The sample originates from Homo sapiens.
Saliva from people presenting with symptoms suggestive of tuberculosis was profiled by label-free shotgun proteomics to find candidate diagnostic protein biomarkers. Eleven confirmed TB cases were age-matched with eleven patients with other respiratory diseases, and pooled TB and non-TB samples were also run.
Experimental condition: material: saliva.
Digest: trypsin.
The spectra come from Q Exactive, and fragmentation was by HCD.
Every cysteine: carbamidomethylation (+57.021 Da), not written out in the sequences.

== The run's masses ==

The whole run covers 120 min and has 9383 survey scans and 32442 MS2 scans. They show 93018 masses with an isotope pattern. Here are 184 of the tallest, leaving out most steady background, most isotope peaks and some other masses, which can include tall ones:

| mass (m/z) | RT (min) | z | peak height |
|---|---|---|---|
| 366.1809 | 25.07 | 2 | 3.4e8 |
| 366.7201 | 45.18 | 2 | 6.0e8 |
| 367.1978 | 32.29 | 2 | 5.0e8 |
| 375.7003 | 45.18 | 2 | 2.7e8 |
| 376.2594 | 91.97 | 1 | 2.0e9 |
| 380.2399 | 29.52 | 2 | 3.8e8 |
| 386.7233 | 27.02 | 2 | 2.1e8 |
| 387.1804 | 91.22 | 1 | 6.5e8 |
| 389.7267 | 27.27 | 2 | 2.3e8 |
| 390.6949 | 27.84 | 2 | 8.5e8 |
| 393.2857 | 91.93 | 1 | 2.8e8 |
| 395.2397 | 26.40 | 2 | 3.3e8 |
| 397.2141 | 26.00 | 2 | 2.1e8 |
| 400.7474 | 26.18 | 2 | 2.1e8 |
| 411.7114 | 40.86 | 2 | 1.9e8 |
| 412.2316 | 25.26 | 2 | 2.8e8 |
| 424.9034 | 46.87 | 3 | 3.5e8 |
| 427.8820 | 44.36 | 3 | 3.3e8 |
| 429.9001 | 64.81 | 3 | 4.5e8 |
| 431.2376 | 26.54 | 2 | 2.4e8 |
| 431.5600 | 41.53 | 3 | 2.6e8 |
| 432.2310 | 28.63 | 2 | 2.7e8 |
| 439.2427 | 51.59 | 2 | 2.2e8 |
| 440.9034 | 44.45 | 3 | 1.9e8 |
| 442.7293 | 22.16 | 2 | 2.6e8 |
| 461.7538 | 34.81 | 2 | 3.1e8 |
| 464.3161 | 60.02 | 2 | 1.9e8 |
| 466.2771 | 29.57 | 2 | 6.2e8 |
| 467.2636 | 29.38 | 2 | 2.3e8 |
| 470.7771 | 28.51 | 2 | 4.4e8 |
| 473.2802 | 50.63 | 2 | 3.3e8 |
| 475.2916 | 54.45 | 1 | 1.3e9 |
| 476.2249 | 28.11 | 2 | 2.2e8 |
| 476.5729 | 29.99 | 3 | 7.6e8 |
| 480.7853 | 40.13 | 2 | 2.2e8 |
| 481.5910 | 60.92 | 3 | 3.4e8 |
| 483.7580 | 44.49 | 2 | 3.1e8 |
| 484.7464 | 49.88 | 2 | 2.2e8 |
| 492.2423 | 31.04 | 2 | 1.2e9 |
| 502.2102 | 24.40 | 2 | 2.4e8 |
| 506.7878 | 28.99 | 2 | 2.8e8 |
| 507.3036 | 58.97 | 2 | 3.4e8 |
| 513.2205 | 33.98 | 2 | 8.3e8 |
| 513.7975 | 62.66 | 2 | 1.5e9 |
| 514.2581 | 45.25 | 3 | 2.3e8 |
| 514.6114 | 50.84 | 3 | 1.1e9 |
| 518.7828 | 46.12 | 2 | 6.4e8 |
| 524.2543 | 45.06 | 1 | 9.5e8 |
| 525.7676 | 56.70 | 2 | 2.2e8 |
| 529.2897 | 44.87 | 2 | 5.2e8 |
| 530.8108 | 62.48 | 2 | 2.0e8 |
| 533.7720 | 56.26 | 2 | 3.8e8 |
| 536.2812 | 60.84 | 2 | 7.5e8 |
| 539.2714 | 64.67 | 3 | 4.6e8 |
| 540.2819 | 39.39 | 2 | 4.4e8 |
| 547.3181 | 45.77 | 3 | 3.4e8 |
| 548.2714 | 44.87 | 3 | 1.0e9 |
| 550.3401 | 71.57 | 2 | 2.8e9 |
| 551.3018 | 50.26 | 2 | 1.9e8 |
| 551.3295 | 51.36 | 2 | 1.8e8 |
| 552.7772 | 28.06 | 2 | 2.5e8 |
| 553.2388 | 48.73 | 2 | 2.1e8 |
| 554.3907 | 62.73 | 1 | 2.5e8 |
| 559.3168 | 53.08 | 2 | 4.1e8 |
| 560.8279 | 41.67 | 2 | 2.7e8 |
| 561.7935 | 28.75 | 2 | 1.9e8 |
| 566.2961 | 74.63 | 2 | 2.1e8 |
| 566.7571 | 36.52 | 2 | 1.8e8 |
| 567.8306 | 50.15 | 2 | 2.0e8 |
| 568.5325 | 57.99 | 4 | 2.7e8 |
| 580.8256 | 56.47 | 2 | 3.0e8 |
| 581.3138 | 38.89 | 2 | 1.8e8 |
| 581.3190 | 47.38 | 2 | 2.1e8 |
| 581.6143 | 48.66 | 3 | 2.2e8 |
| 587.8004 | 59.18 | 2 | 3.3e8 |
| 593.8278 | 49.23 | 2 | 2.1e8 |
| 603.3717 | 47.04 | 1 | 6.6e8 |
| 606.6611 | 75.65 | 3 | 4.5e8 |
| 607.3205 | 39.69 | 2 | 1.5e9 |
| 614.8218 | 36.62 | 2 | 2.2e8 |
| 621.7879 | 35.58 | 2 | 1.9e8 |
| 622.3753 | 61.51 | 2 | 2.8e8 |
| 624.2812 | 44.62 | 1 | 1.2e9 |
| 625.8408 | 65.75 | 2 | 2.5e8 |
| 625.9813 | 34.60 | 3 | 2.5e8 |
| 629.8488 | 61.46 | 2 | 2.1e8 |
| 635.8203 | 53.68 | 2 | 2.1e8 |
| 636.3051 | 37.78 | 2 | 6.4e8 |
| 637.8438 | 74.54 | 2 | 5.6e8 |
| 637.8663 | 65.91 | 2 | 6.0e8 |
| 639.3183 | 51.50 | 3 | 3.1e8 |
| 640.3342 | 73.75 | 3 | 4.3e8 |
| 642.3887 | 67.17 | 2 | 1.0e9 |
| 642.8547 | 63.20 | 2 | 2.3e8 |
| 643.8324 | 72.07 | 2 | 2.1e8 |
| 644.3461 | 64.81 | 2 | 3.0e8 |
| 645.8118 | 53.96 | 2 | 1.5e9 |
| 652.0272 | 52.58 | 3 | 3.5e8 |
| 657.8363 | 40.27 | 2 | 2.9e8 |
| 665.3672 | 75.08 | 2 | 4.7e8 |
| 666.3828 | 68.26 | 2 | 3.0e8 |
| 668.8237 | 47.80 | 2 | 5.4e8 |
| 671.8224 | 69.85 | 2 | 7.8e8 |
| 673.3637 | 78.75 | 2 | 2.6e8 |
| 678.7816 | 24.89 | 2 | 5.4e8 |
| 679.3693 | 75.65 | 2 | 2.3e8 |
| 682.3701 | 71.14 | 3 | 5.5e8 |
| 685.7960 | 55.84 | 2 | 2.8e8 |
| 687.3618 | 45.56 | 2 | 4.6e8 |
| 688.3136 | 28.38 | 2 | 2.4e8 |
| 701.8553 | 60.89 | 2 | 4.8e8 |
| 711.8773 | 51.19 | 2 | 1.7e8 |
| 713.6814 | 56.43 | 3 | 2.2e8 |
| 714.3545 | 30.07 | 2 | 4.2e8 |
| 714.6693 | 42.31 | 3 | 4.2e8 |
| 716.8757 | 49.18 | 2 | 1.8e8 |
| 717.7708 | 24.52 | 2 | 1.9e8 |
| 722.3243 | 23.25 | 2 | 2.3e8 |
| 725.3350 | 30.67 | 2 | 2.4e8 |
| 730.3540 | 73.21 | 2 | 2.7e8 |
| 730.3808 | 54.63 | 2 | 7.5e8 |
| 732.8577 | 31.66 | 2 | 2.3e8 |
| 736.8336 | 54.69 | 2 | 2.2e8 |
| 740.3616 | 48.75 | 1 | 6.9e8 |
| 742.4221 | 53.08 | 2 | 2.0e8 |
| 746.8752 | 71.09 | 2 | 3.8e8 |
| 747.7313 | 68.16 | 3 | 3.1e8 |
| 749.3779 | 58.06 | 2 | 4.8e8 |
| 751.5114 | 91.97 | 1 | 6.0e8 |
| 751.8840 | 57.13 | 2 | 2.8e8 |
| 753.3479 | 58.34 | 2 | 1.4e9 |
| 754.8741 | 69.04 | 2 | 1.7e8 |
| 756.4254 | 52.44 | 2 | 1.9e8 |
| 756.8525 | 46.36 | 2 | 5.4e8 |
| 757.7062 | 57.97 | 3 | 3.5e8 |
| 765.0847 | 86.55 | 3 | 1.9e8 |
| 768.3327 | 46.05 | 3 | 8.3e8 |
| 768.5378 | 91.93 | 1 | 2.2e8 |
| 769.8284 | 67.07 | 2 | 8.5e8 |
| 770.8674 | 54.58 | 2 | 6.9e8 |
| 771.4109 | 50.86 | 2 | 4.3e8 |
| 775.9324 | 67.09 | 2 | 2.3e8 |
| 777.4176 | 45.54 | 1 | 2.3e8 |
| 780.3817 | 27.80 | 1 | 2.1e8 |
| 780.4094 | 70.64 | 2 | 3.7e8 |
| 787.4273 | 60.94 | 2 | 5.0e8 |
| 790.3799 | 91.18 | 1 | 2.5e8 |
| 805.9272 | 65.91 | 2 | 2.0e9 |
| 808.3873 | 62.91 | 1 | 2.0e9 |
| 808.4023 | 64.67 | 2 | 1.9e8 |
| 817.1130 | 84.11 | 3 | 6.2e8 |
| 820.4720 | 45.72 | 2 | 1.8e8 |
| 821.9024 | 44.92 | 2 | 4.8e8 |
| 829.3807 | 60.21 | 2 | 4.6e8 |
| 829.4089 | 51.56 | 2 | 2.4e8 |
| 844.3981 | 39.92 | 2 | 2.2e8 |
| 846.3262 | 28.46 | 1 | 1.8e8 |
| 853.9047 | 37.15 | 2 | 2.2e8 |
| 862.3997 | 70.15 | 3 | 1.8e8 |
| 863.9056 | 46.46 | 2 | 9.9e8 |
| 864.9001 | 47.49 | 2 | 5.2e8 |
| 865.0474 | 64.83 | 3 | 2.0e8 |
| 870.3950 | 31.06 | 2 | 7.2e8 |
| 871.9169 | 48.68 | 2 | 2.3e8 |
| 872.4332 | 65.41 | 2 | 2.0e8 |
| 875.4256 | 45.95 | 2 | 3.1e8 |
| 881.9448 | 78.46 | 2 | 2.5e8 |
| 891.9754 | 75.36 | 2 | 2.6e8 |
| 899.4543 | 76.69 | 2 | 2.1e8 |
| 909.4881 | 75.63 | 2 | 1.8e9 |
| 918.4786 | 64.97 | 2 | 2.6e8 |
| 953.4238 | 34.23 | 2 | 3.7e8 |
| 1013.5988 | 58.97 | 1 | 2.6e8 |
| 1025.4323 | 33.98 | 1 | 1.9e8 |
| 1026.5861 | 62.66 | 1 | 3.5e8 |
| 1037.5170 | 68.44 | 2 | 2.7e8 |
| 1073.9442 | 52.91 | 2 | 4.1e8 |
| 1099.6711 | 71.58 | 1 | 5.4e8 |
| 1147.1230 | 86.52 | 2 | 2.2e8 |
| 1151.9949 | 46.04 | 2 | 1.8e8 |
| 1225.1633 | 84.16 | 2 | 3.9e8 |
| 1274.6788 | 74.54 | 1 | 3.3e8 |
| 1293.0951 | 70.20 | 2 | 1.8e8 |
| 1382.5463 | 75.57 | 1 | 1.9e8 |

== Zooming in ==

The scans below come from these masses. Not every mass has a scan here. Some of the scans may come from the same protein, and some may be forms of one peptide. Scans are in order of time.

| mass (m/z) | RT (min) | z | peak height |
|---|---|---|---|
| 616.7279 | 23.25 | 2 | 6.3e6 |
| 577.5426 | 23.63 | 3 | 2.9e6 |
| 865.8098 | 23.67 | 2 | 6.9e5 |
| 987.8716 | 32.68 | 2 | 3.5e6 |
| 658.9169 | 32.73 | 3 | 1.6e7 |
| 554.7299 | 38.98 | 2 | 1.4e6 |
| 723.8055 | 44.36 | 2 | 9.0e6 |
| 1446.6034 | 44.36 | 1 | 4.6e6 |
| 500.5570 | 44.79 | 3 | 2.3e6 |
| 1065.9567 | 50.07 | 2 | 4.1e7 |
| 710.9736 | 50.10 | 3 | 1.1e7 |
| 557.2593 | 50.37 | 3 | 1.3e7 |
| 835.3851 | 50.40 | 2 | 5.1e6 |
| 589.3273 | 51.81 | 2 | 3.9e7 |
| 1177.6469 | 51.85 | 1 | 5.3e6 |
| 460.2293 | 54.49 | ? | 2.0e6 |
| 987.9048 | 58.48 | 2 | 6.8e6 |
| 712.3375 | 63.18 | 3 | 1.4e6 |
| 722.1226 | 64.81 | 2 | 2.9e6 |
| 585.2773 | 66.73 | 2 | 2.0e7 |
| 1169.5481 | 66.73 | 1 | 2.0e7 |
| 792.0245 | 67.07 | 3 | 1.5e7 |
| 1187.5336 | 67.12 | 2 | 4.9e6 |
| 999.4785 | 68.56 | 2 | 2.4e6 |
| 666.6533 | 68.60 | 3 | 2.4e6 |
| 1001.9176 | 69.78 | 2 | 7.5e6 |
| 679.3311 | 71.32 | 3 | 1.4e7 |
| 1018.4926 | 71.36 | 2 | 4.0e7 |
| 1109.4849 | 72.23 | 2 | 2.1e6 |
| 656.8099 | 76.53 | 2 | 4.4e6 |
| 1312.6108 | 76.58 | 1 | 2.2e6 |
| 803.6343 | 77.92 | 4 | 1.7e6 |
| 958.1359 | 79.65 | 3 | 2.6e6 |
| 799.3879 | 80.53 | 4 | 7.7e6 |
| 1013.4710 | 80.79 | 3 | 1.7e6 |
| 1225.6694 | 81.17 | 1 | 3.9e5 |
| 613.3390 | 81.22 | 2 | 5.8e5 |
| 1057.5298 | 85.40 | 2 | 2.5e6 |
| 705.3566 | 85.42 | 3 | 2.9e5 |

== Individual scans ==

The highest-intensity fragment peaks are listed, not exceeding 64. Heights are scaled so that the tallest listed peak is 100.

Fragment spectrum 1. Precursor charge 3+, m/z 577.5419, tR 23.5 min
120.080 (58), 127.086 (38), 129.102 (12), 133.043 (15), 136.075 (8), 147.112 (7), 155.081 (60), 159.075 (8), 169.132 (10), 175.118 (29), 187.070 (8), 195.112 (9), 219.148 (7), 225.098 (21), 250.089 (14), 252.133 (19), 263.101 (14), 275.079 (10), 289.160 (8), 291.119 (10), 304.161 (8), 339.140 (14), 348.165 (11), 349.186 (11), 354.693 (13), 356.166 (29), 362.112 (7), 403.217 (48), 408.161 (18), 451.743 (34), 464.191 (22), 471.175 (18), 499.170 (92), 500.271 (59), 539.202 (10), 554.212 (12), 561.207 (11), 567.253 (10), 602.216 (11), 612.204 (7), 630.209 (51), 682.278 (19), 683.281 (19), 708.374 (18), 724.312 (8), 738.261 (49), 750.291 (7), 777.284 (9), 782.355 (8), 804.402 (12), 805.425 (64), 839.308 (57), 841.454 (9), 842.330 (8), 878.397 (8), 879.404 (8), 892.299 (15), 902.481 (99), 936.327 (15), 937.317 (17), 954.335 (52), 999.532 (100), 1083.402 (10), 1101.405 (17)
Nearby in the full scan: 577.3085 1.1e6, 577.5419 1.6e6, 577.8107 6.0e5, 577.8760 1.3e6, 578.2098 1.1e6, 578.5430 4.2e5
Marked peaks:
499.170 b4
120.080 immonium F
839.308 y6
954.335 y7
630.209 b5
738.261 y5
175.118 y1
464.191 y3
225.098 b2
471.175 a4
937.317 y7-NH3
1101.405 y8
892.299 b7
936.327 y7-H2O
133.043 immonium C(cam)
339.140 b3
250.089 b4^2
561.207 y4-NH3
602.216 a5
1083.402 y8-H2O
777.284 b6
304.161 y2
362.112 internal SNC
612.204 b5-H2O
Leading candidate: HSNCMFDTCNCER - 99%

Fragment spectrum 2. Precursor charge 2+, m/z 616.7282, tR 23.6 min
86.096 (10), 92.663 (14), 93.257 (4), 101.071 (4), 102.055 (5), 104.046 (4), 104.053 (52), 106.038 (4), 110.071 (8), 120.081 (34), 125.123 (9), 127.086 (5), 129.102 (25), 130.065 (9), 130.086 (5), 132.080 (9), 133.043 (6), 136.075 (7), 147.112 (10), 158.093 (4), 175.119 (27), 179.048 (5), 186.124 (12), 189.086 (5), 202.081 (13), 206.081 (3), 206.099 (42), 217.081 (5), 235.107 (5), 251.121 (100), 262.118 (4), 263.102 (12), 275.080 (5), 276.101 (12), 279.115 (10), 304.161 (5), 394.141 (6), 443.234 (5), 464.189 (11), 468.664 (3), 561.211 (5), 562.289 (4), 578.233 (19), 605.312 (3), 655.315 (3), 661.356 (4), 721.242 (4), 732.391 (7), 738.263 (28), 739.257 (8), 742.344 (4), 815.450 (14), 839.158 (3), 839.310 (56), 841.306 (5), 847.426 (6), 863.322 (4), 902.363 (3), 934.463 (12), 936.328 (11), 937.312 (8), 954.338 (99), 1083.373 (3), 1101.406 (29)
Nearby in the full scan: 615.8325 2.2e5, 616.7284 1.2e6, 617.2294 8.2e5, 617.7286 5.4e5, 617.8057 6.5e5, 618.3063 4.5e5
Against scan 1, this peptide measures about 498.16 Da lighter. The peaks in common include that scan's y1, y2, y3, y5, y6, y7 and y8. Shifted by that mass: that scan's b6 to 279.115 (b2 here), b7 to 394.141 (b3 here).
Marked peaks:
251.121 a2
954.338 y7
839.310 y6
104.053 immonium M
120.081 immonium F
1101.406 y8
738.263 y5
175.119 y1
578.233 y4
263.102 internal FD
464.189 y3
936.328 y7-H2O
279.115 b2
937.312 y7-NH3
133.043 immonium C(cam)
394.141 b3
304.161 y2
561.211 y4-NH3
217.081 internal DT
235.107 internal FD-CO
189.086 internal DT-CO
275.080 internal CN
102.055 immonium E
158.093 y1-NH3
721.242 y5-NH3
468.664 y7-H2O^2
Leading candidate: MFDTCNCER - 99%

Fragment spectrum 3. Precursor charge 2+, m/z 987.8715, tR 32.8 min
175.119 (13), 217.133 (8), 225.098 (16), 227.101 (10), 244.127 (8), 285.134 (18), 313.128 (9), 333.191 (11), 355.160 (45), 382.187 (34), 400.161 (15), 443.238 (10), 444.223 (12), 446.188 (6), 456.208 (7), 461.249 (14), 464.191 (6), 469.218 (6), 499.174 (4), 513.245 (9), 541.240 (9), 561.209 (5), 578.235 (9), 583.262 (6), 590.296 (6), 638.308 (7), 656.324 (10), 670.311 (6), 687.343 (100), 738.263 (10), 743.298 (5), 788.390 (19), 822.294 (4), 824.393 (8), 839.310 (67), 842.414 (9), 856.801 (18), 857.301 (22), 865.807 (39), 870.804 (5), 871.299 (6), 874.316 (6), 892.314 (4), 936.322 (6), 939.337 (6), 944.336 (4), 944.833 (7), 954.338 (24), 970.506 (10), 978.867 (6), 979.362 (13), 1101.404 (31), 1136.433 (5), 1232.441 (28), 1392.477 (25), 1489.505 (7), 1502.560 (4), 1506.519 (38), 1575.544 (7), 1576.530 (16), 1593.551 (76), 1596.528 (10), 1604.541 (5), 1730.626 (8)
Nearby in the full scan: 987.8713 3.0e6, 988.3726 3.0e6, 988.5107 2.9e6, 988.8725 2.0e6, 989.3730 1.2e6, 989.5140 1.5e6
Relative to scan 1, this peptide measures about 244.12 Da heavier. The peaks in common include that scan's y1, y3, y5, y6, y7 and y8. Moved by the same mass: scan 1's b2 to 469.218 (b4 here), b3 to 583.262 (b5 here), b4 to 743.298 (b6 here), b7 to 1136.433 (b9 here).
Marked peaks:
1593.551 y12
839.310 y6
865.807 y13^2
1506.519 y11
382.187 b3
1101.404 y8
1232.441 y9
1392.477 y10
954.338 y7
857.301 b7-NH3
285.134 internal FH
856.801 y13-H2O^2
225.098 internal HS
1576.530 y12-NH3
175.119 y1
979.362 p-NH3^2
738.263 y5
578.235 y4
1730.626 y13
217.133 a2
1489.505 y11-NH3
1575.544 y12-H2O
583.262 b5
469.218 b4
939.337 y14^2
936.322 y7-H2O
978.867 p-H2O^2
464.191 y3
1136.433 b9
561.209 y4-NH3
743.298 b6
822.294 y6-NH3
499.174 internal HSNC
Leading candidate: PFHSNCMFDTCNCER - 99%

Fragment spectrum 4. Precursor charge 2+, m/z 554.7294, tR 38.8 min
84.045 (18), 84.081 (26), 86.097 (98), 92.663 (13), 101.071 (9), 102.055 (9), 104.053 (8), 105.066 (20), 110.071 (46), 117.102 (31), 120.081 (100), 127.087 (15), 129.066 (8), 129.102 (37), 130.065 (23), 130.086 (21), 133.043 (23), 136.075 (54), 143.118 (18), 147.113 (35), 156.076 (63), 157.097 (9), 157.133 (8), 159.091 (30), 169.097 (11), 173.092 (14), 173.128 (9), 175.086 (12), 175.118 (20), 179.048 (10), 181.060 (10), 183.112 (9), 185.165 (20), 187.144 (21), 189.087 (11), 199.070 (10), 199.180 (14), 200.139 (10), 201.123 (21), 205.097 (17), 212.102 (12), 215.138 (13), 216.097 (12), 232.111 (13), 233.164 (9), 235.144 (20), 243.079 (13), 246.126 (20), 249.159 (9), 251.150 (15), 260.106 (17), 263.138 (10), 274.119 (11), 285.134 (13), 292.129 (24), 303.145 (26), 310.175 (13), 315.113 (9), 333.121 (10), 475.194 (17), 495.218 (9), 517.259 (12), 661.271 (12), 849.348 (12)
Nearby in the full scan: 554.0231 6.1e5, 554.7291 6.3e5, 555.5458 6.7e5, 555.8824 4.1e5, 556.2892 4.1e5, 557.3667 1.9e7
Marked peaks:
120.081 immonium F
156.076 y1
110.071 immonium H
159.091 immonium W
303.145 y2
133.043 immonium C(cam)
475.194 y4
260.106 b2
285.134 y2-H2O
232.111 a2
661.271 y5
849.348 y7
Leading candidate: VCSTWGDFH - 80%

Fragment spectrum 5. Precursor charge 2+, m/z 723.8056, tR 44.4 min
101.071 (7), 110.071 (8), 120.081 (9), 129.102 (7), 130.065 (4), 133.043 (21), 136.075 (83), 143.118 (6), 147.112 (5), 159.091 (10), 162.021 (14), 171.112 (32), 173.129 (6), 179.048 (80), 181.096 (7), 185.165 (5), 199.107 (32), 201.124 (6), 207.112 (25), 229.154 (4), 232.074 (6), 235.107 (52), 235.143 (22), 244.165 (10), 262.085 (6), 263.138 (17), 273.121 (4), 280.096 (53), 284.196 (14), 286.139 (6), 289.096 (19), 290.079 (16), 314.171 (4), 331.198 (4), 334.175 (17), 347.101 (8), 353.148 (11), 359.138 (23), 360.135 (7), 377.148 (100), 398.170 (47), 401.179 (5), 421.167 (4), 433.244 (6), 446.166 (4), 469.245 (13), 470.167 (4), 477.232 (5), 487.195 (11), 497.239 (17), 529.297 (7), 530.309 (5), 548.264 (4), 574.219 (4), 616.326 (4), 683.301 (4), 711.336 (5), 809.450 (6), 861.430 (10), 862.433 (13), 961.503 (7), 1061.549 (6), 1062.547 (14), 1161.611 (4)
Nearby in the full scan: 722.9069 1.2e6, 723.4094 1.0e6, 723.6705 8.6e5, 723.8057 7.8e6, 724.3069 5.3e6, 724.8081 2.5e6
Marked peaks:
377.148 y3
136.075 immonium Y
179.048 y1
280.096 y2
235.107 b2
398.170 b3
171.112 internal PT-CO
199.107 internal PT
207.112 a2
359.138 y3-H2O
235.143 internal YV-CO
133.043 immonium C(cam)
289.096 internal CQ
263.138 internal YV
334.175 internal AYV
497.239 b4
469.245 a4
487.195 y4-H2O
347.101 internal DAC
360.135 internal ACQ
101.071 immonium Q
181.096 internal PT-H2O
262.085 y2-H2O
433.244 internal AYVV
286.139 internal VDA
232.074 internal AC
711.336 b6
477.232 internal YVVD
314.171 internal VVD
Leading candidate: YAYVVDACQPTC - 99%

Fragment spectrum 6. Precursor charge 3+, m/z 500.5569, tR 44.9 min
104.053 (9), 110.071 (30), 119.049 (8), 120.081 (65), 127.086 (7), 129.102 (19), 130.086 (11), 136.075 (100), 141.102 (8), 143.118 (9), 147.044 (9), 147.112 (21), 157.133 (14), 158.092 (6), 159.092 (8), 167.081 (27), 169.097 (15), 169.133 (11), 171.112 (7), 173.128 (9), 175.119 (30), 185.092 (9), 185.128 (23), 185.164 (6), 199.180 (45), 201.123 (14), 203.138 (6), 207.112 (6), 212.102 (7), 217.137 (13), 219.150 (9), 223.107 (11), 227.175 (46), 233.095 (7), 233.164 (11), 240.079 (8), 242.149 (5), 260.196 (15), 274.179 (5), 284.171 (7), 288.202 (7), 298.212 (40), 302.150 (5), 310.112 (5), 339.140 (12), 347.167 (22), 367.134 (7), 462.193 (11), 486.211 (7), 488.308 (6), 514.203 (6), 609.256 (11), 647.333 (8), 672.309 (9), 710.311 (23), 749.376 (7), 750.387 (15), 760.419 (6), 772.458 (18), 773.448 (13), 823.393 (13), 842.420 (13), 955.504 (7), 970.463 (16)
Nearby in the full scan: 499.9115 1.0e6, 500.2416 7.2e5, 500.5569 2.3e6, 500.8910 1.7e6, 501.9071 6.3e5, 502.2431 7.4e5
Marked peaks:
136.075 immonium Y
120.081 immonium F
110.071 immonium H
175.119 y1
710.311 y6
347.167 y3
970.463 y8
823.393 y7
339.140 b6^2
462.193 y4
609.256 y5
367.134 internal GDGH
158.092 y1-NH3
310.112 internal DGH
Leading candidate: YGDGHFITFDGDR - 99%

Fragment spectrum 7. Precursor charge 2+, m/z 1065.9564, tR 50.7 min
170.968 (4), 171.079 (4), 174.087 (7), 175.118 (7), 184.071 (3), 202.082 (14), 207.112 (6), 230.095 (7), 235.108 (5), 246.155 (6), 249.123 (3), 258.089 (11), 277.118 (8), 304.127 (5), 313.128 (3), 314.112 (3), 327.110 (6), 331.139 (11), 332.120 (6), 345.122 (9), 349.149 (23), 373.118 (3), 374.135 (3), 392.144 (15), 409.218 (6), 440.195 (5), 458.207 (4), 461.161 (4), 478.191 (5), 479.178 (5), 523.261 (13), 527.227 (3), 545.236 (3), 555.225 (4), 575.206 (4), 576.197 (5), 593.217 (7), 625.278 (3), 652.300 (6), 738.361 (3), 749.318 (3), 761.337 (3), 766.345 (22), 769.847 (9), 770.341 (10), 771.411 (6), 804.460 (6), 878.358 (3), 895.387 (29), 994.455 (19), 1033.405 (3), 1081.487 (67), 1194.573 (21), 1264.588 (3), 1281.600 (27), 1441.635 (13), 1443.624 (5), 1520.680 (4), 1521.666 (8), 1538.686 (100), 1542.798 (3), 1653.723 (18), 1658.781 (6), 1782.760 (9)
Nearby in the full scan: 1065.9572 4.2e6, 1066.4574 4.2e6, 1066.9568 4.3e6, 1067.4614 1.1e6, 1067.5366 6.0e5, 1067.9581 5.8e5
Marked peaks:
1538.686 y13
1081.487 y9
895.387 y7
1281.600 y11
349.149 b3
766.345 y6
1194.573 y10
994.455 y8
1653.723 y14
392.144 internal FED
202.082 b2
1441.635 y12
523.261 y4
258.089 internal PC
331.139 b3-H2O
769.847 y13^2
345.122 internal PCS
1782.760 y15
277.118 internal FE
1521.666 y13-NH3
175.118 y1
230.095 internal PC-CO
593.217 b5
174.087 a2
246.155 y2
409.218 y3
332.120 b3-NH3
652.300 y5
207.112 internal SF-CO
327.110 internal PCS-H2O
478.191 b4
235.108 internal SF
479.178 internal SFED
576.197 b5-NH3
575.206 b5-H2O
461.161 b4-NH3
1520.680 y13-H2O
458.207 internal PCSL
184.071 b2-H2O
249.123 internal FE-CO
374.135 internal FED-H2O
761.337 y13-NH3^2
878.358 y7-NH3
1264.588 y11-NH3
749.318 y6-NH3
373.118 internal DPC
545.236 internal PCSLS
Leading candidate: NSFEDPCSLSVENENYAR - 99%

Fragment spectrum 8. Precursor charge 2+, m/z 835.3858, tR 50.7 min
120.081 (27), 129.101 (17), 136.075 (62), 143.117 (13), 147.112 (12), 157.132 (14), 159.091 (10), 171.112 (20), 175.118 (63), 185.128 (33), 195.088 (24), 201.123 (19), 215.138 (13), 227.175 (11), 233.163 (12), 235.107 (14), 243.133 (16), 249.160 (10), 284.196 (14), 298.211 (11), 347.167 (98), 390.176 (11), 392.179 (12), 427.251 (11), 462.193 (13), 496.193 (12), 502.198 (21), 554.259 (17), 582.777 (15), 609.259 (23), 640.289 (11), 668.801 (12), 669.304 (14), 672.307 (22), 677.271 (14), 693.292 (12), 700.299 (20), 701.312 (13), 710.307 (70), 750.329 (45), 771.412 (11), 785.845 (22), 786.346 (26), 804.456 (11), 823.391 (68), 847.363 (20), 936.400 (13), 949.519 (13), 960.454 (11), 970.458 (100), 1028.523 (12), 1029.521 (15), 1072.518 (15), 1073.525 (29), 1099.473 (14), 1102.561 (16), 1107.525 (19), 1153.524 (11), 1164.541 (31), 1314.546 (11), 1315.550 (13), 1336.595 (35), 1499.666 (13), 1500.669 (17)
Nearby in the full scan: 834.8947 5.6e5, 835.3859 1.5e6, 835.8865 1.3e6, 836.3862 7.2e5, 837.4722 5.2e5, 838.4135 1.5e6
Relative to scan 6, this peptide measures about 170.11 Da heavier. The peaks in common include scan 6's y1, y3, y4, y5, y6, y7 and y8.
Marked peaks:
970.458 y8
347.167 y3
710.307 y6
823.391 y7
175.118 y1
136.075 immonium Y
750.329 y13^2
1336.595 y12
1164.541 y10
120.081 immonium F
786.346 y14^2 13C
195.088 internal GH
609.259 y5
672.307 a7
785.845 y14^2
171.112 b2
700.299 b7
847.363 b8
1107.525 y9
1500.669 y13 13C
554.259 y9^2
582.777 y10^2
235.107 internal AY
669.304 y12^2 13C
462.193 y4
143.117 a2
215.138 internal IT
1499.666 y13
668.801 y12^2
693.292 y6-NH3
960.454 b9
640.289 y11^2
Leading candidate: VAYGDGHFITFDGDR - 99%

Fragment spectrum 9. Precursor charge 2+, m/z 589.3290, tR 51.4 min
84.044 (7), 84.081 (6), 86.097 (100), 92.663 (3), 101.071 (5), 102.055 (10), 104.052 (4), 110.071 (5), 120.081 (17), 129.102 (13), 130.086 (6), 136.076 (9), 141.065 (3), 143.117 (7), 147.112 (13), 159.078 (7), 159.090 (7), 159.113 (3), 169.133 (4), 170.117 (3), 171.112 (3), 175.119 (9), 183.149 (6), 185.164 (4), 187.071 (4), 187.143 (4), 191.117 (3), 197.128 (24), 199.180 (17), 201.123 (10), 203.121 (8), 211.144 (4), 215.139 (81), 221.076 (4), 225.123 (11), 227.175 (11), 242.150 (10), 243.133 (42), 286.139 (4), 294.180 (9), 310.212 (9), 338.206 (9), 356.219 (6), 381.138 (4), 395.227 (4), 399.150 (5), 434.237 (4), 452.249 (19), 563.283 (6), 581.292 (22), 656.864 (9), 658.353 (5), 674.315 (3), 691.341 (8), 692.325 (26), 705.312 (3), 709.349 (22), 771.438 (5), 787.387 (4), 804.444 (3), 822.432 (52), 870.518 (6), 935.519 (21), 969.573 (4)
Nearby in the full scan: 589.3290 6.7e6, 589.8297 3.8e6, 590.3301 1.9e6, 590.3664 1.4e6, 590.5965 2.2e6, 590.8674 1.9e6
Marked peaks:
86.097 immonium L/I
215.139 a2
822.432 y7
243.133 b2
692.325 y6-NH3
709.349 y6
581.292 y5
935.519 y8
452.249 y4
199.180 internal LI-CO
120.081 immonium F
147.112 y1
129.102 y1-H2O
227.175 internal LI
225.123 b2-H2O
242.150 internal LQ
102.055 a1
294.180 y2
338.206 b3-H2O
691.341 y6-H2O
84.044 immonium E-H2O
84.081 immonium K-NH3
130.086 y1-NH3
356.219 b3
563.283 y5-H2O
101.071 immonium Q
395.227 y3
434.237 y4-H2O
187.071 internal EG
Leading candidate: ELILQEGTFK - 99%

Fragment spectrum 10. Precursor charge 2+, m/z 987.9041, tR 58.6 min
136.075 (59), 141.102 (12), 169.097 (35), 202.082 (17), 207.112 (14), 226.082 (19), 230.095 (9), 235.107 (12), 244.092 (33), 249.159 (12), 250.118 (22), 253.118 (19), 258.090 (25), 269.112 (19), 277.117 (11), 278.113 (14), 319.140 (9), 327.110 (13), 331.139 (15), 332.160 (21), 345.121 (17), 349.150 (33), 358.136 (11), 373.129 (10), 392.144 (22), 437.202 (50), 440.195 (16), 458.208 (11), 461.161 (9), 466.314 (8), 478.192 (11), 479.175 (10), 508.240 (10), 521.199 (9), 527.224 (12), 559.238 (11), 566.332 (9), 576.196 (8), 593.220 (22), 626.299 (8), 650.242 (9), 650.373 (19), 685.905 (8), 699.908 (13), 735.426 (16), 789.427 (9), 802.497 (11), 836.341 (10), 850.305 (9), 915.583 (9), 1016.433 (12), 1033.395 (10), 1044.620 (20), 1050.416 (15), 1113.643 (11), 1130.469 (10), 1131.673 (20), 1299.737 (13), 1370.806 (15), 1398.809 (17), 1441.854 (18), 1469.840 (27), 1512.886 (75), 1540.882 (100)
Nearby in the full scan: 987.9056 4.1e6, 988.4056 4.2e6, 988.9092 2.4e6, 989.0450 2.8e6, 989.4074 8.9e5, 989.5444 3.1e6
Compared with scan 7, this peptide measures about 156.10 Da lighter. The peaks in common include scan 7's b2, b3, b4 and b5. Shifted by that mass: scan 7's y3 to 253.118 (y2 here).
Marked peaks:
136.075 immonium Y
349.150 b3
392.144 internal FED
593.220 b5
253.118 y2
202.082 b2
345.121 internal PCS
1050.416 b9
331.139 b3-H2O
327.110 internal PCS-H2O
235.107 y2-H2O
358.136 internal NEN
478.192 b4
458.208 internal PCSL
1033.395 b9-NH3
479.175 y4-NH3
461.161 b4-NH3
850.305 b7
521.199 internal NENY
576.196 b5-NH3
Leading candidate: NSFEDPCSLSVENENYA - 90%

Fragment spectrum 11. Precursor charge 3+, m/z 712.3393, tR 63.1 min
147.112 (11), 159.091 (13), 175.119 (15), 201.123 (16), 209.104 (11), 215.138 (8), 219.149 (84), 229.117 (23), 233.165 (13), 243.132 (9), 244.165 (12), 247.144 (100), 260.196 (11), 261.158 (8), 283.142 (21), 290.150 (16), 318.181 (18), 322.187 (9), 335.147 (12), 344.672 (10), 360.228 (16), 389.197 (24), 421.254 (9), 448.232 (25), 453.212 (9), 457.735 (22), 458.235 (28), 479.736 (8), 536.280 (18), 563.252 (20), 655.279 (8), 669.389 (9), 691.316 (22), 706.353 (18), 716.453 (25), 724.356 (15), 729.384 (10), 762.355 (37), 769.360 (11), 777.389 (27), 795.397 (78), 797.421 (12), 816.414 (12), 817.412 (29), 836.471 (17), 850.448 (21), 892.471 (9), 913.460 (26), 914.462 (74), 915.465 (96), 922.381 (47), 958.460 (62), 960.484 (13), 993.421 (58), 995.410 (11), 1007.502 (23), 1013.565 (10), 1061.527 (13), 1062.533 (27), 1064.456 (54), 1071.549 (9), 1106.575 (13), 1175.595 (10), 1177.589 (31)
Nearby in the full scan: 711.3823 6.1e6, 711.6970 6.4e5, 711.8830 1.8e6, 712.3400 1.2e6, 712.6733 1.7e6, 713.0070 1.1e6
Marked peaks:
795.397 b8
958.460 b9
993.421 y8
1064.456 y9
922.381 y7
762.355 y6
777.389 b8-H2O
448.232 y3
389.197 b8-H2O^2
691.316 y5
563.252 y4
706.353 b7-H2O
536.280 b5
724.356 b7
175.119 y1
335.147 y2
209.104 b2
322.187 b3
1071.549 b10
421.254 b4
479.736 b9^2
Leading candidate: HALVDSTAYLAACAQDLCR - 99%

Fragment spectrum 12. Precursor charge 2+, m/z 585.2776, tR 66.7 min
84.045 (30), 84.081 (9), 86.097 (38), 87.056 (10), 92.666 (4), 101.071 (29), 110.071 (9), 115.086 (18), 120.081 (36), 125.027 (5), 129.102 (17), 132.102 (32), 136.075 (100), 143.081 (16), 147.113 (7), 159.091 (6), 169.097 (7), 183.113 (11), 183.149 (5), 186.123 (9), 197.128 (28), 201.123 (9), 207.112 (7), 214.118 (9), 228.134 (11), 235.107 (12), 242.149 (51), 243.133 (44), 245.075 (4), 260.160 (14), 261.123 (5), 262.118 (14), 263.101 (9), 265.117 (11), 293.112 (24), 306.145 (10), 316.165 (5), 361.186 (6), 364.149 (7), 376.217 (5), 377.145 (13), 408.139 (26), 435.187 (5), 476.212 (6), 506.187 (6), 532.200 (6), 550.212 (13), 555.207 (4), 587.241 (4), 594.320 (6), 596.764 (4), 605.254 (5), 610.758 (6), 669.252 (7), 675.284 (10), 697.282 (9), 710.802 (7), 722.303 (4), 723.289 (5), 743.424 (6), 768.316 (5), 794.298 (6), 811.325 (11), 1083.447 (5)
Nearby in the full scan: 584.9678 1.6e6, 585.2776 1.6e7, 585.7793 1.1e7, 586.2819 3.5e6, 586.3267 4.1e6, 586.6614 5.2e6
Marked peaks:
136.075 immonium Y
242.149 y2-H2O
243.133 y2-NH3
86.097 immonium L/I
120.081 immonium F
132.102 y1
84.045 immonium E-H2O
101.071 immonium Q
408.139 internal YED
293.112 internal YE
115.086 a2
143.081 b2
262.118 internal FN
260.160 y2
550.212 b5
377.145 internal DFN
235.107 internal AY
265.117 internal YE-CO
228.134 internal VQ
811.325 b7
87.056 immonium N
306.145 b3
697.282 b6
186.123 internal NV-CO
214.118 internal NV
263.101 internal DF
207.112 internal AY-CO
364.149 internal AYE
361.186 internal FNV
794.298 b7-NH3
476.212 internal DFNV
532.200 b5-H2O
506.187 internal EDFN
435.187 b4
245.075 internal ED
555.207 internal YEDF
Leading candidate: AAYEDFNVQL - 99%

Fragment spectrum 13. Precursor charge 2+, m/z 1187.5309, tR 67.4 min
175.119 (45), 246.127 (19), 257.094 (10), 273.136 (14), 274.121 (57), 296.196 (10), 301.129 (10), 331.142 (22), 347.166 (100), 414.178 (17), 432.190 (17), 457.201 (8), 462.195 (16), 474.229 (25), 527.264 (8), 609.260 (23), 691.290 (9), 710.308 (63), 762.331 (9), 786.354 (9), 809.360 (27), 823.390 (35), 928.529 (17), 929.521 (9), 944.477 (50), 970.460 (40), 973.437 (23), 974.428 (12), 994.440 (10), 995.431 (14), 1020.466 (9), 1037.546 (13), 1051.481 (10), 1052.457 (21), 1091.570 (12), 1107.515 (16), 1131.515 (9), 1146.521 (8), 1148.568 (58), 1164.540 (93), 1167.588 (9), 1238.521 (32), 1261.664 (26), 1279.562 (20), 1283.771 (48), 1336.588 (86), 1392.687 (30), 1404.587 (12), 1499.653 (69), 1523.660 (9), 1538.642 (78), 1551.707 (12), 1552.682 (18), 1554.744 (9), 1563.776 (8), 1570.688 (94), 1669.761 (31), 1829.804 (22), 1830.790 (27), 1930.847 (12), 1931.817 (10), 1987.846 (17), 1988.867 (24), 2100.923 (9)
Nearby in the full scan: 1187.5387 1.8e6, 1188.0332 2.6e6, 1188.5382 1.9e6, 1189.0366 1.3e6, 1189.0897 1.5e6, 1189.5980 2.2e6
Relative to scan 8, this peptide measures about 704.29 Da heavier. Shared peaks include scan 8's y5, y6, y7, y8, y9, y10, y12 and y13. Moved by the same mass: that scan's b7 to 1404.587 (b13 here).
Marked peaks:
347.166 y3
1570.688 y14
1164.540 y10
1336.588 y12
1499.653 y13
710.308 y6
274.121 b2
175.119 y1
970.460 y8
823.390 y7
1669.761 y15
609.260 y5
331.142 internal CLG
1829.804 y16
1279.562 y11
246.127 a2
1552.682 y14-H2O
432.190 internal CLGT
1987.846 y18
1107.515 y9
462.195 y4
1404.587 b13
1930.847 y17
994.440 y18^2
2100.923 y19
1020.466 b9-H2O
786.354 b7-H2O
1146.521 y10-H2O
527.264 b5-H2O
Leading candidate: LCLGTCVAYGDGHFITFDGDR - 99%

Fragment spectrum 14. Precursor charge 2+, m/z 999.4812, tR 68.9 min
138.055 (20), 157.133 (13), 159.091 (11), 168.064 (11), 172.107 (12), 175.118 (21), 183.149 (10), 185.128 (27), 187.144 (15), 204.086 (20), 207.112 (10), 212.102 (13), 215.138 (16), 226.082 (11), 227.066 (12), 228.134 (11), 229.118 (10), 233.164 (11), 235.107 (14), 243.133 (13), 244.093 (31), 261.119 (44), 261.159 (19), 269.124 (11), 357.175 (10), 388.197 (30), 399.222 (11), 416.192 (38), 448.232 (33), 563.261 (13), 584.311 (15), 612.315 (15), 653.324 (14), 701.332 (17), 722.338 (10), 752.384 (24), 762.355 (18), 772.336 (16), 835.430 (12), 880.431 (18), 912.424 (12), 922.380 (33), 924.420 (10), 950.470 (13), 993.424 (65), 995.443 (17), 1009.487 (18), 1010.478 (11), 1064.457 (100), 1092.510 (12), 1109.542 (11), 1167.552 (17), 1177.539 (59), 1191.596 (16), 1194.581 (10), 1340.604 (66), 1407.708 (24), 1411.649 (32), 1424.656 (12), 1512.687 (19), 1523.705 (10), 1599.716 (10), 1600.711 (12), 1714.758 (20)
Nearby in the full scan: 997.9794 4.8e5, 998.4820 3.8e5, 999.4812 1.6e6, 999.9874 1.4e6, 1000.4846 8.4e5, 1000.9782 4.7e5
Compared with scan 11, this peptide measures about 137.05 Da lighter. The peaks in common include scan 11's y1, y3, y4, y6, y7, y8 and y9. Shifted by that mass: that scan's b5 to 399.222 (b4 here).
Marked peaks:
1064.457 y9
1340.604 y11
993.424 y8
1177.539 y10
416.192 internal LAAC
922.380 y7
448.232 y3
1411.649 y12
244.093 internal QD
185.128 b2
175.118 y1
1714.758 y15
1512.687 y13
762.355 y6
235.107 internal AY
563.261 y4
157.133 a2
1600.711 y14 13C
399.222 b4
229.118 internal DL
207.112 internal AY-CO
357.175 internal QDL
1599.716 y14
Leading candidate: ALVDSTAYLAACAQDLCR - 90%

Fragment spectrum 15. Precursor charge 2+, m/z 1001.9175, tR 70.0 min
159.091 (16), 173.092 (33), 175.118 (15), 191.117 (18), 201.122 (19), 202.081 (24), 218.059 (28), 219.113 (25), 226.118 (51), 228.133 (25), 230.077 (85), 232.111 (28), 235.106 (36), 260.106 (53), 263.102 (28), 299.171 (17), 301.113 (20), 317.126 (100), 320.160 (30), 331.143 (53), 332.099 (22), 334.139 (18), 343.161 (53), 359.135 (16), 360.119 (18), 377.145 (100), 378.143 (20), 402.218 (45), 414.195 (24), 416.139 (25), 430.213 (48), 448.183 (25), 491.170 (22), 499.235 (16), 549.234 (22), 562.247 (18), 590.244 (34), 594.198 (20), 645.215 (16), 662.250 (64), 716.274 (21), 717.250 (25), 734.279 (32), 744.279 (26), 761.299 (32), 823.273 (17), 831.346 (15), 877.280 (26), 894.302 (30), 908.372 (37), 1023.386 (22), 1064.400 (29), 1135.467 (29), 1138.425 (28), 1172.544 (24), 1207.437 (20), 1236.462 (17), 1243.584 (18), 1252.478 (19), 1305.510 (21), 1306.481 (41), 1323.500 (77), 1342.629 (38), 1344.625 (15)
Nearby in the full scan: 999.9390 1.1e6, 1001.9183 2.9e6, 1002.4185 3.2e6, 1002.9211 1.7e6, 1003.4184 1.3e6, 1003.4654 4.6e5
Marked peaks:
317.126 b3
377.145 internal NFD
1323.500 b12
343.161 internal IND
260.106 b2
331.143 internal CGL
430.213 b4
402.218 a4
1306.481 b12-NH3
908.372 b8
590.244 b5
173.092 y2-H2O
761.299 b7
320.160 y3-H2O
1138.425 b10
232.111 a2
744.279 b7-NH3
416.139 internal DDNA
448.183 internal NDFA
414.195 internal DNAI
491.170 internal CGLC
1023.386 b9
332.099 internal CGN
549.234 y5-H2O
1305.510 b12-H2O
301.113 internal DNA
1252.478 b11
334.139 internal DFA
562.247 a5
299.171 internal NAI
Leading candidate: VCGLCGNFDDNAINDFAT - 99%

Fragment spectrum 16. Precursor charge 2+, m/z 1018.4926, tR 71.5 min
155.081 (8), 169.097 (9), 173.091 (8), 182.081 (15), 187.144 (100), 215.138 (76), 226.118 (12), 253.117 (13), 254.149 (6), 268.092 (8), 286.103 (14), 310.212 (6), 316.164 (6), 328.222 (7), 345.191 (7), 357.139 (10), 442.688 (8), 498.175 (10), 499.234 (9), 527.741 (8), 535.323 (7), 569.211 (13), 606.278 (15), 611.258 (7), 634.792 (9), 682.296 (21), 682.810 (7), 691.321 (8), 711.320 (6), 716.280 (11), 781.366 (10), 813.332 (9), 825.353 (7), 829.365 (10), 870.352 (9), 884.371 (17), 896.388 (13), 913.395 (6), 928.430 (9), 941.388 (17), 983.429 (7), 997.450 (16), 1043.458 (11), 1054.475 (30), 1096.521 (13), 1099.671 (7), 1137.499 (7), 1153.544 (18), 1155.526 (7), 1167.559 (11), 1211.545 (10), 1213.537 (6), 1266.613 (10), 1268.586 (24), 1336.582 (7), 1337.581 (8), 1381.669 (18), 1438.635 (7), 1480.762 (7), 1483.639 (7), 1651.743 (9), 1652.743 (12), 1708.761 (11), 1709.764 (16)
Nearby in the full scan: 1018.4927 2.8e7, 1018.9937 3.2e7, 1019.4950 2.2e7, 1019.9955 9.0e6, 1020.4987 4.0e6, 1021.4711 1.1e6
Marked peaks:
187.144 a2
215.138 b2
1709.764 y16 13C
182.081 y1
253.117 y2
226.118 internal GPA
1652.743 y15 13C
1708.761 y16
498.175 internal AECH
1651.743 y15
1337.581 y12 13C
1336.582 y12
328.222 b3
1483.639 y13
535.323 b6-H2O
1480.762 b14
310.212 b3-H2O
316.164 internal PAF
Leading candidate: TLLGPAFAECHALVDSTAY - 99%

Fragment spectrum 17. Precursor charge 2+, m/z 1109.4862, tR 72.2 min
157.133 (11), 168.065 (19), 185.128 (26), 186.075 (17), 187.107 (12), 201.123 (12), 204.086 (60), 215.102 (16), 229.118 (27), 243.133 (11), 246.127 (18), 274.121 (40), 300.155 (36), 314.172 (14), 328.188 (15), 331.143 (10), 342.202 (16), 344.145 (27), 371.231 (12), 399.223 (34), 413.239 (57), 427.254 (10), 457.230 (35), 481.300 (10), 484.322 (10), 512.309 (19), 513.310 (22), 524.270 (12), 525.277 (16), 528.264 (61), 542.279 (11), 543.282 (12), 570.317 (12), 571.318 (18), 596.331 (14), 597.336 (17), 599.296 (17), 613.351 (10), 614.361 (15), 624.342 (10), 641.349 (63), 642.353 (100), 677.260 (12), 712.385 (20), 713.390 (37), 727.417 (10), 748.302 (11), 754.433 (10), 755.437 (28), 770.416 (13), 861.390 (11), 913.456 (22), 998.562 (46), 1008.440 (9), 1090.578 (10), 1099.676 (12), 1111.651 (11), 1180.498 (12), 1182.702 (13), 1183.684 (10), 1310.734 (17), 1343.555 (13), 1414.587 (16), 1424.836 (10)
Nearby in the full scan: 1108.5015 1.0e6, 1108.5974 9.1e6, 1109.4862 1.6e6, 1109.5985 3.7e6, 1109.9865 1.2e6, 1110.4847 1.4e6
Compared with scan 13, this peptide measures about 156.09 Da lighter. Shared peaks include that scan's b2. Moved by the same mass: scan 13's y10 to 1008.440 (y9 here), y12 to 1180.498 (y11 here), y13 to 1343.555 (y12 here), y14 to 1414.587 (y13 here).
Marked peaks:
274.121 b2
246.127 a2
1414.587 y13
1343.555 y12
1180.498 y11
1008.440 y9
Leading candidate: LCLGTCVAYGDGHFITFDGD - 75%

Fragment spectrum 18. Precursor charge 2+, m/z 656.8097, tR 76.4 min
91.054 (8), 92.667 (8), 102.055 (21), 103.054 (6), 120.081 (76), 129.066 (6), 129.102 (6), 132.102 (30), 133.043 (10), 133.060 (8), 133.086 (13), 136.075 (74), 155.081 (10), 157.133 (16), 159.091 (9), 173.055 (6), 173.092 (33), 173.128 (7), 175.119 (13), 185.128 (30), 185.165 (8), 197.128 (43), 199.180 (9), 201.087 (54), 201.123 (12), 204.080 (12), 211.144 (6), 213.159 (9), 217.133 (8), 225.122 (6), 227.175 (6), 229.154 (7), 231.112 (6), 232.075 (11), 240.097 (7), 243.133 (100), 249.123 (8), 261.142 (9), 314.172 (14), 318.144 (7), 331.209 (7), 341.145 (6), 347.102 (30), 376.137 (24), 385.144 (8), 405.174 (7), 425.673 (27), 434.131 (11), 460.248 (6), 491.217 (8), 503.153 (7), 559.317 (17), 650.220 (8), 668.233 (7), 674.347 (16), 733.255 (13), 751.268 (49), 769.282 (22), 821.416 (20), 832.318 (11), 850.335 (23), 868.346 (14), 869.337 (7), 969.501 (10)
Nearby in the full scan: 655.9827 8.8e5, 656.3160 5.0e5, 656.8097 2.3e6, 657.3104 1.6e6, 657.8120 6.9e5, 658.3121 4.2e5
Marked peaks:
243.133 y2-H2O
120.081 immonium F
751.268 b7-H2O
347.102 b3
132.102 y1
850.335 b8-H2O
769.282 b7
102.055 immonium E
314.172 y3-H2O
868.346 b8
204.080 a2
434.131 b4
232.075 b2
133.043 a1
261.142 y2
650.220 b6-H2O
668.233 b6
503.153 b5-H2O
Leading candidate: CADSSFTVLAEL - 99%

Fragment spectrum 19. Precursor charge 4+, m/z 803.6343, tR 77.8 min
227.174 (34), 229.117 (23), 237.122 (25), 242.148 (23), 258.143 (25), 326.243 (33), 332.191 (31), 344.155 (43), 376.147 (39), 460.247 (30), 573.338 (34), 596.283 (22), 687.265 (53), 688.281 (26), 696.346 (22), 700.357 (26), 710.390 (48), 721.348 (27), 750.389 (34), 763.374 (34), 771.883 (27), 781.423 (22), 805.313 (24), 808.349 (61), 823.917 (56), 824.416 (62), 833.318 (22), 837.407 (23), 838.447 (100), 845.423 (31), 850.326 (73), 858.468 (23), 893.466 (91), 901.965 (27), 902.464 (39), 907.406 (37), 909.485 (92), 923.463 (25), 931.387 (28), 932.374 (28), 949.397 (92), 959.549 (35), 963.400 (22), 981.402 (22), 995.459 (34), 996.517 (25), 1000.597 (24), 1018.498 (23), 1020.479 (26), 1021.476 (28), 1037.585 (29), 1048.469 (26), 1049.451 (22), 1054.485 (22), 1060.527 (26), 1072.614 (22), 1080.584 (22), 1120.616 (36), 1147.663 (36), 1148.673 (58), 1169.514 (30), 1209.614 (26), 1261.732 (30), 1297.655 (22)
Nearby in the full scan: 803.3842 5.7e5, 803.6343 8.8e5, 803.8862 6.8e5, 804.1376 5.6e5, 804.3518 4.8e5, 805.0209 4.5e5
Marked peaks:
838.447 y9
949.397 b9
909.485 y10
850.326 b8
687.265 b7
710.390 y7
573.338 y6
332.191 y4
460.247 y5
1037.585 y11
931.387 b9-H2O
1048.469 b10
258.143 y3-NH3
781.423 y8
Leading candidate: WGDAGAEYVVES[Formyl]TGVFTTM[Oxidation]EKAGAHLQGGAK - 15%; WGDAGAEYVVEST[Formyl]GVFTTM[Oxidation]EKAGAHLQGGAK - 10%; WGDAGAEYVVESTGVFTT[Formyl]M[Oxidation]EKAGAHLQGGAK - 10%; WGDAGAEYVVESTGVFT[Formyl]TM[Oxidation]EKAGAHLQGGAK - 10%
These differ only in where the modification sits.

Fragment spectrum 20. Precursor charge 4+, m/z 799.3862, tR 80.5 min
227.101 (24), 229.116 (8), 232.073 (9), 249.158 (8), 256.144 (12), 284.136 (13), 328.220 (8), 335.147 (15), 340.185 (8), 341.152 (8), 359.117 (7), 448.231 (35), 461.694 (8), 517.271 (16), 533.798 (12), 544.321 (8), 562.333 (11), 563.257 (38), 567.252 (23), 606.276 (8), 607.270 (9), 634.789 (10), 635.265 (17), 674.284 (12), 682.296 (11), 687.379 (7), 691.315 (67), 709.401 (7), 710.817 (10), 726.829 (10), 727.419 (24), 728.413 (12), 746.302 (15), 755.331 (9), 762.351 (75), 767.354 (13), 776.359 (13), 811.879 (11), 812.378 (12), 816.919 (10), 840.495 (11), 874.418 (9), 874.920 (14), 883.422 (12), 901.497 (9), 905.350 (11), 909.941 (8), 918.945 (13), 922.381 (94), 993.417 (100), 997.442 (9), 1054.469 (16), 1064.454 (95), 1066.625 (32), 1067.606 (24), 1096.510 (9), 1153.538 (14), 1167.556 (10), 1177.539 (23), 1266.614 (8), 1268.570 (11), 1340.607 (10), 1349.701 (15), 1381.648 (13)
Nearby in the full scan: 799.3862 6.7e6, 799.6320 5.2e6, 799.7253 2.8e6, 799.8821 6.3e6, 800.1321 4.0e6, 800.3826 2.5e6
Relative to scan 11, this peptide measures about 1059.52 Da heavier. Shared peaks include scan 11's y2, y3, y4, y5, y6, y7, y8 and y9.
Marked peaks:
993.417 y8
1064.454 y9
922.381 y7
762.351 y6
691.315 y5
563.257 y4
448.231 y3
1177.539 y10
335.147 y2
918.945 b18-H2O^2
883.422 b17-H2O^2
674.284 y5-NH3
905.350 y7-NH3
1340.607 y11
232.073 internal AC
461.694 y7^2
229.116 internal DL
328.220 b3
Leading candidate: TLLGPAFAECHALVDSTAYLAACAQDLCR - 90%

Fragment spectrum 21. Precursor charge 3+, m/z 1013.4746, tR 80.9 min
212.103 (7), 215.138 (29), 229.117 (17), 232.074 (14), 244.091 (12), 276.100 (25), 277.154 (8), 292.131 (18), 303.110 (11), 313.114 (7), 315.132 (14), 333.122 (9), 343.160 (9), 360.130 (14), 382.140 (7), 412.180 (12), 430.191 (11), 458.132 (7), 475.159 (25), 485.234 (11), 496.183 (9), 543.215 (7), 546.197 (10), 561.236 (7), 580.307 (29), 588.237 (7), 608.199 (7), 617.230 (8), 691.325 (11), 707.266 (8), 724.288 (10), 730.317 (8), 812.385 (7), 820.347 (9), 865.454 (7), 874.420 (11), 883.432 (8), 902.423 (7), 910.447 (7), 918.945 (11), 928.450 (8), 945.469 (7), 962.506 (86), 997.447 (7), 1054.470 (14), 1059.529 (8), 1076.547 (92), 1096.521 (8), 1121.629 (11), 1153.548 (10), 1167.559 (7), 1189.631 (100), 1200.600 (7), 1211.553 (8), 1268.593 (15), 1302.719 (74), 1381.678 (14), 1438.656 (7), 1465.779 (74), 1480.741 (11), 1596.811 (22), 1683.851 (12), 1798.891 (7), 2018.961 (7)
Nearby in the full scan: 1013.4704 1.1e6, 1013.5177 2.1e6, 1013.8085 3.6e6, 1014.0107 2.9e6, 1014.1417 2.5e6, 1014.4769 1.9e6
Marked peaks:
215.138 b2
292.131 y2
1268.593 b12
1381.678 b13
1480.741 b14
918.945 b18-H2O^2
883.432 b17-H2O^2
588.237 y5-H2O
Leading candidate: TLLGPAFAECHALVDSTAYLAACAQDLC - 60%

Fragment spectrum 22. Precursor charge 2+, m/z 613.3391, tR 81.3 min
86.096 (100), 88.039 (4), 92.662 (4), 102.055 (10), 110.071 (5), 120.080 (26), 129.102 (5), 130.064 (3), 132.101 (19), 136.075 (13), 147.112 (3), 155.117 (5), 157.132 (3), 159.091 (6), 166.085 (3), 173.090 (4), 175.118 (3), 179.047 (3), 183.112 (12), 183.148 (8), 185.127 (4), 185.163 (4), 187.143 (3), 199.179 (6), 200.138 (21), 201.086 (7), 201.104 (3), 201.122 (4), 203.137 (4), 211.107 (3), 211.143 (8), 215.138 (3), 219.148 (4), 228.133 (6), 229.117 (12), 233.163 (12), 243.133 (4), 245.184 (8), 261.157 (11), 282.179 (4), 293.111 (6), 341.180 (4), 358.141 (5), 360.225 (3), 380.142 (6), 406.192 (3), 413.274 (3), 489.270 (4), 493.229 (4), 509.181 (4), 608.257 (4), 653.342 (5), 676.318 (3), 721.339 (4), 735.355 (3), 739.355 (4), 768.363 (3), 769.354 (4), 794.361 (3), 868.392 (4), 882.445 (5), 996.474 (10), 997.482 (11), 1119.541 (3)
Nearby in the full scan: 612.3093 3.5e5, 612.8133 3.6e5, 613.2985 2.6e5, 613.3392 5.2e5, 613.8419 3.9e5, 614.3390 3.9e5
Marked peaks:
86.096 immonium L/I
120.080 immonium F
132.101 y1
136.075 immonium Y
233.163 a2
229.117 internal VE
261.157 b2
102.055 immonium E
245.184 y2
380.142 internal ESY
293.111 internal YE
739.355 b6
201.122 internal VE-CO
243.133 internal EL
493.229 internal SYEL
868.392 b7
489.270 b4
509.181 internal ESYE
406.192 internal YEL
211.107 internal VE-H2O
215.138 internal EL-CO
360.225 b3
Leading candidate: LFVESYELIL - 85%

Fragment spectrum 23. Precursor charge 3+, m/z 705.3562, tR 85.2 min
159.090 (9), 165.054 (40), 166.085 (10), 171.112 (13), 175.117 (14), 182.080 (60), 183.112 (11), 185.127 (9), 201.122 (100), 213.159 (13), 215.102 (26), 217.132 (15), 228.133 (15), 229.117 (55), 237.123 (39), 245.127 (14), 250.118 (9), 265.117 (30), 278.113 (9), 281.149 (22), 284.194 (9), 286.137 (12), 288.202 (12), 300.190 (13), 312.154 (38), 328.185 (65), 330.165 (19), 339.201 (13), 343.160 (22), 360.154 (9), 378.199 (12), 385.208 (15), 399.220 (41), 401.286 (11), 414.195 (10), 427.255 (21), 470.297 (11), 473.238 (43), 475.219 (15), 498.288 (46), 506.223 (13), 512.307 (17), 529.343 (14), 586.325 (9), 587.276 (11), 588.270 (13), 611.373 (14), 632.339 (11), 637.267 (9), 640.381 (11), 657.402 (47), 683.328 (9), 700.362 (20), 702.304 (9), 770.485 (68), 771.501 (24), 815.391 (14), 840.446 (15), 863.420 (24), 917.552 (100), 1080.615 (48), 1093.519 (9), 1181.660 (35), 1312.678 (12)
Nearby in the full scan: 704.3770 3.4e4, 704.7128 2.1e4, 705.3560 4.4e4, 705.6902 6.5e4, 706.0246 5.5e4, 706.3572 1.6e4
Marked peaks:
328.185 b3
182.080 y1
498.288 b5
215.102 b2
281.149 y2
427.255 b4
840.446 b8
611.373 b6
300.190 a3
1312.678 b12
470.297 a5
Leading candidate: VDIVAINDPFIDLNYMVY - 99%

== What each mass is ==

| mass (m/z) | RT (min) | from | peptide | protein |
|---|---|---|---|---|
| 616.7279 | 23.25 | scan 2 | MFDTCNCER | MUC5B (or a close relative) |
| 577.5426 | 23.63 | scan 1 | HSNCMFDTCNCER | MUC5B |
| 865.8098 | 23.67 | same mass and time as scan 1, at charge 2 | HSNCMFDTCNCER | MUC5B |
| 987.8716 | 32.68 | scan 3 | PFHSNCMFDTCNCER | MUC5B |
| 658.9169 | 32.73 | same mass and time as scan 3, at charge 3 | PFHSNCMFDTCNCER | MUC5B |
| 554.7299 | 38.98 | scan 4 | VCSTWGDFH (uncertain) | MUC5B, if the peptide is right |
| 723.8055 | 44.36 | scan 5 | YAYVVDACQPTC | MUC5B |
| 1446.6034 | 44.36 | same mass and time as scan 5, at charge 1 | YAYVVDACQPTC | MUC5B |
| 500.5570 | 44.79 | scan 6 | YGDGHFITFDGDR | MUC5B |
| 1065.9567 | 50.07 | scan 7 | NSFEDPCSLSVENENYAR | MUC5B |
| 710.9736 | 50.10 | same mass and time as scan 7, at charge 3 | NSFEDPCSLSVENENYAR | MUC5B |
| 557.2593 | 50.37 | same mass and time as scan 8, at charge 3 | VAYGDGHFITFDGDR | MUC5B |
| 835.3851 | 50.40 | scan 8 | VAYGDGHFITFDGDR | MUC5B |
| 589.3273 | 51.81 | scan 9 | ELILQEGTFK | MUC5B |
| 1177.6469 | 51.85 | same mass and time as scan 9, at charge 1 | ELILQEGTFK | MUC5B |
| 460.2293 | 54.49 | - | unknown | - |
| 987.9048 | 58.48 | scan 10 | NSFEDPCSLSVENENYA | MUC5B |
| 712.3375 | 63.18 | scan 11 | HALVDSTAYLAACAQDLCR | MUC5B |
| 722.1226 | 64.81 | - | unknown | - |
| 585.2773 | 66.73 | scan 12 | AAYEDFNVQL | MUC5B |
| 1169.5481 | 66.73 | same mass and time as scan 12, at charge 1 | AAYEDFNVQL | MUC5B |
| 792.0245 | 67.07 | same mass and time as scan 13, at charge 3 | LCLGTCVAYGDGHFITFDGDR | MUC5B |
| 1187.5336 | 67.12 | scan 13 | LCLGTCVAYGDGHFITFDGDR | MUC5B |
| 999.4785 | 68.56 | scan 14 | ALVDSTAYLAACAQDLCR | MUC5B |
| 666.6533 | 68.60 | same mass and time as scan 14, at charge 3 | ALVDSTAYLAACAQDLCR | MUC5B |
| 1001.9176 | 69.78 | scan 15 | VCGLCGNFDDNAINDFAT | MUC5B |
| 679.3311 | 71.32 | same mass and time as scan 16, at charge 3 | TLLGPAFAECHALVDSTAY | MUC5B |
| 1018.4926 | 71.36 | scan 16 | TLLGPAFAECHALVDSTAY | MUC5B |
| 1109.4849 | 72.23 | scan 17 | LCLGTCVAYGDGHFITFDGD (uncertain) | MUC5B, if the peptide is right |
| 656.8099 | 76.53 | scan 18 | CADSSFTVLAEL | MUC5B |
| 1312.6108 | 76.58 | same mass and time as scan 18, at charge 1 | CADSSFTVLAEL | MUC5B |
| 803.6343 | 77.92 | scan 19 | WGDAGAEYVVES[Formyl]TGVFTTM[Oxidation]EKAGAHLQGGAK (only a guess) | GAPDH, if the peptide is right |
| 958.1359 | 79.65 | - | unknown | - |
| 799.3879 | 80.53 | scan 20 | TLLGPAFAECHALVDSTAYLAACAQDLCR | MUC5B |
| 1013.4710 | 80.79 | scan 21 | TLLGPAFAECHALVDSTAYLAACAQDLC (uncertain) | MUC5B, if the peptide is right |
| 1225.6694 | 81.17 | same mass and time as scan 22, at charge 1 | LFVESYELIL | MUC5B |
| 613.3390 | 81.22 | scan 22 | LFVESYELIL | MUC5B |
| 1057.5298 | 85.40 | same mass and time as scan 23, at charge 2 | VDIVAINDPFIDLNYMVY | GAPDH |
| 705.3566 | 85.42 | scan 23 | VDIVAINDPFIDLNYMVY | GAPDH |

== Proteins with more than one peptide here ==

- Scans 1, 2, 3, 5, 6, 7, 8, 9, 10, 11, 12, 13, 14, 15, 16, 18, 20 and 22: 18 peptides of Mucin-5B (MUC5B, Q9HC84). These scans cover residues 109-118, 265-293, 455-466, 602-619, 643-657, 701-712, 890-910, 957-972 and 1022-1039 of its 5762 residues. 1 of the peptides could also come from a close relative. Scans 4, 17 and 21 may belong here too.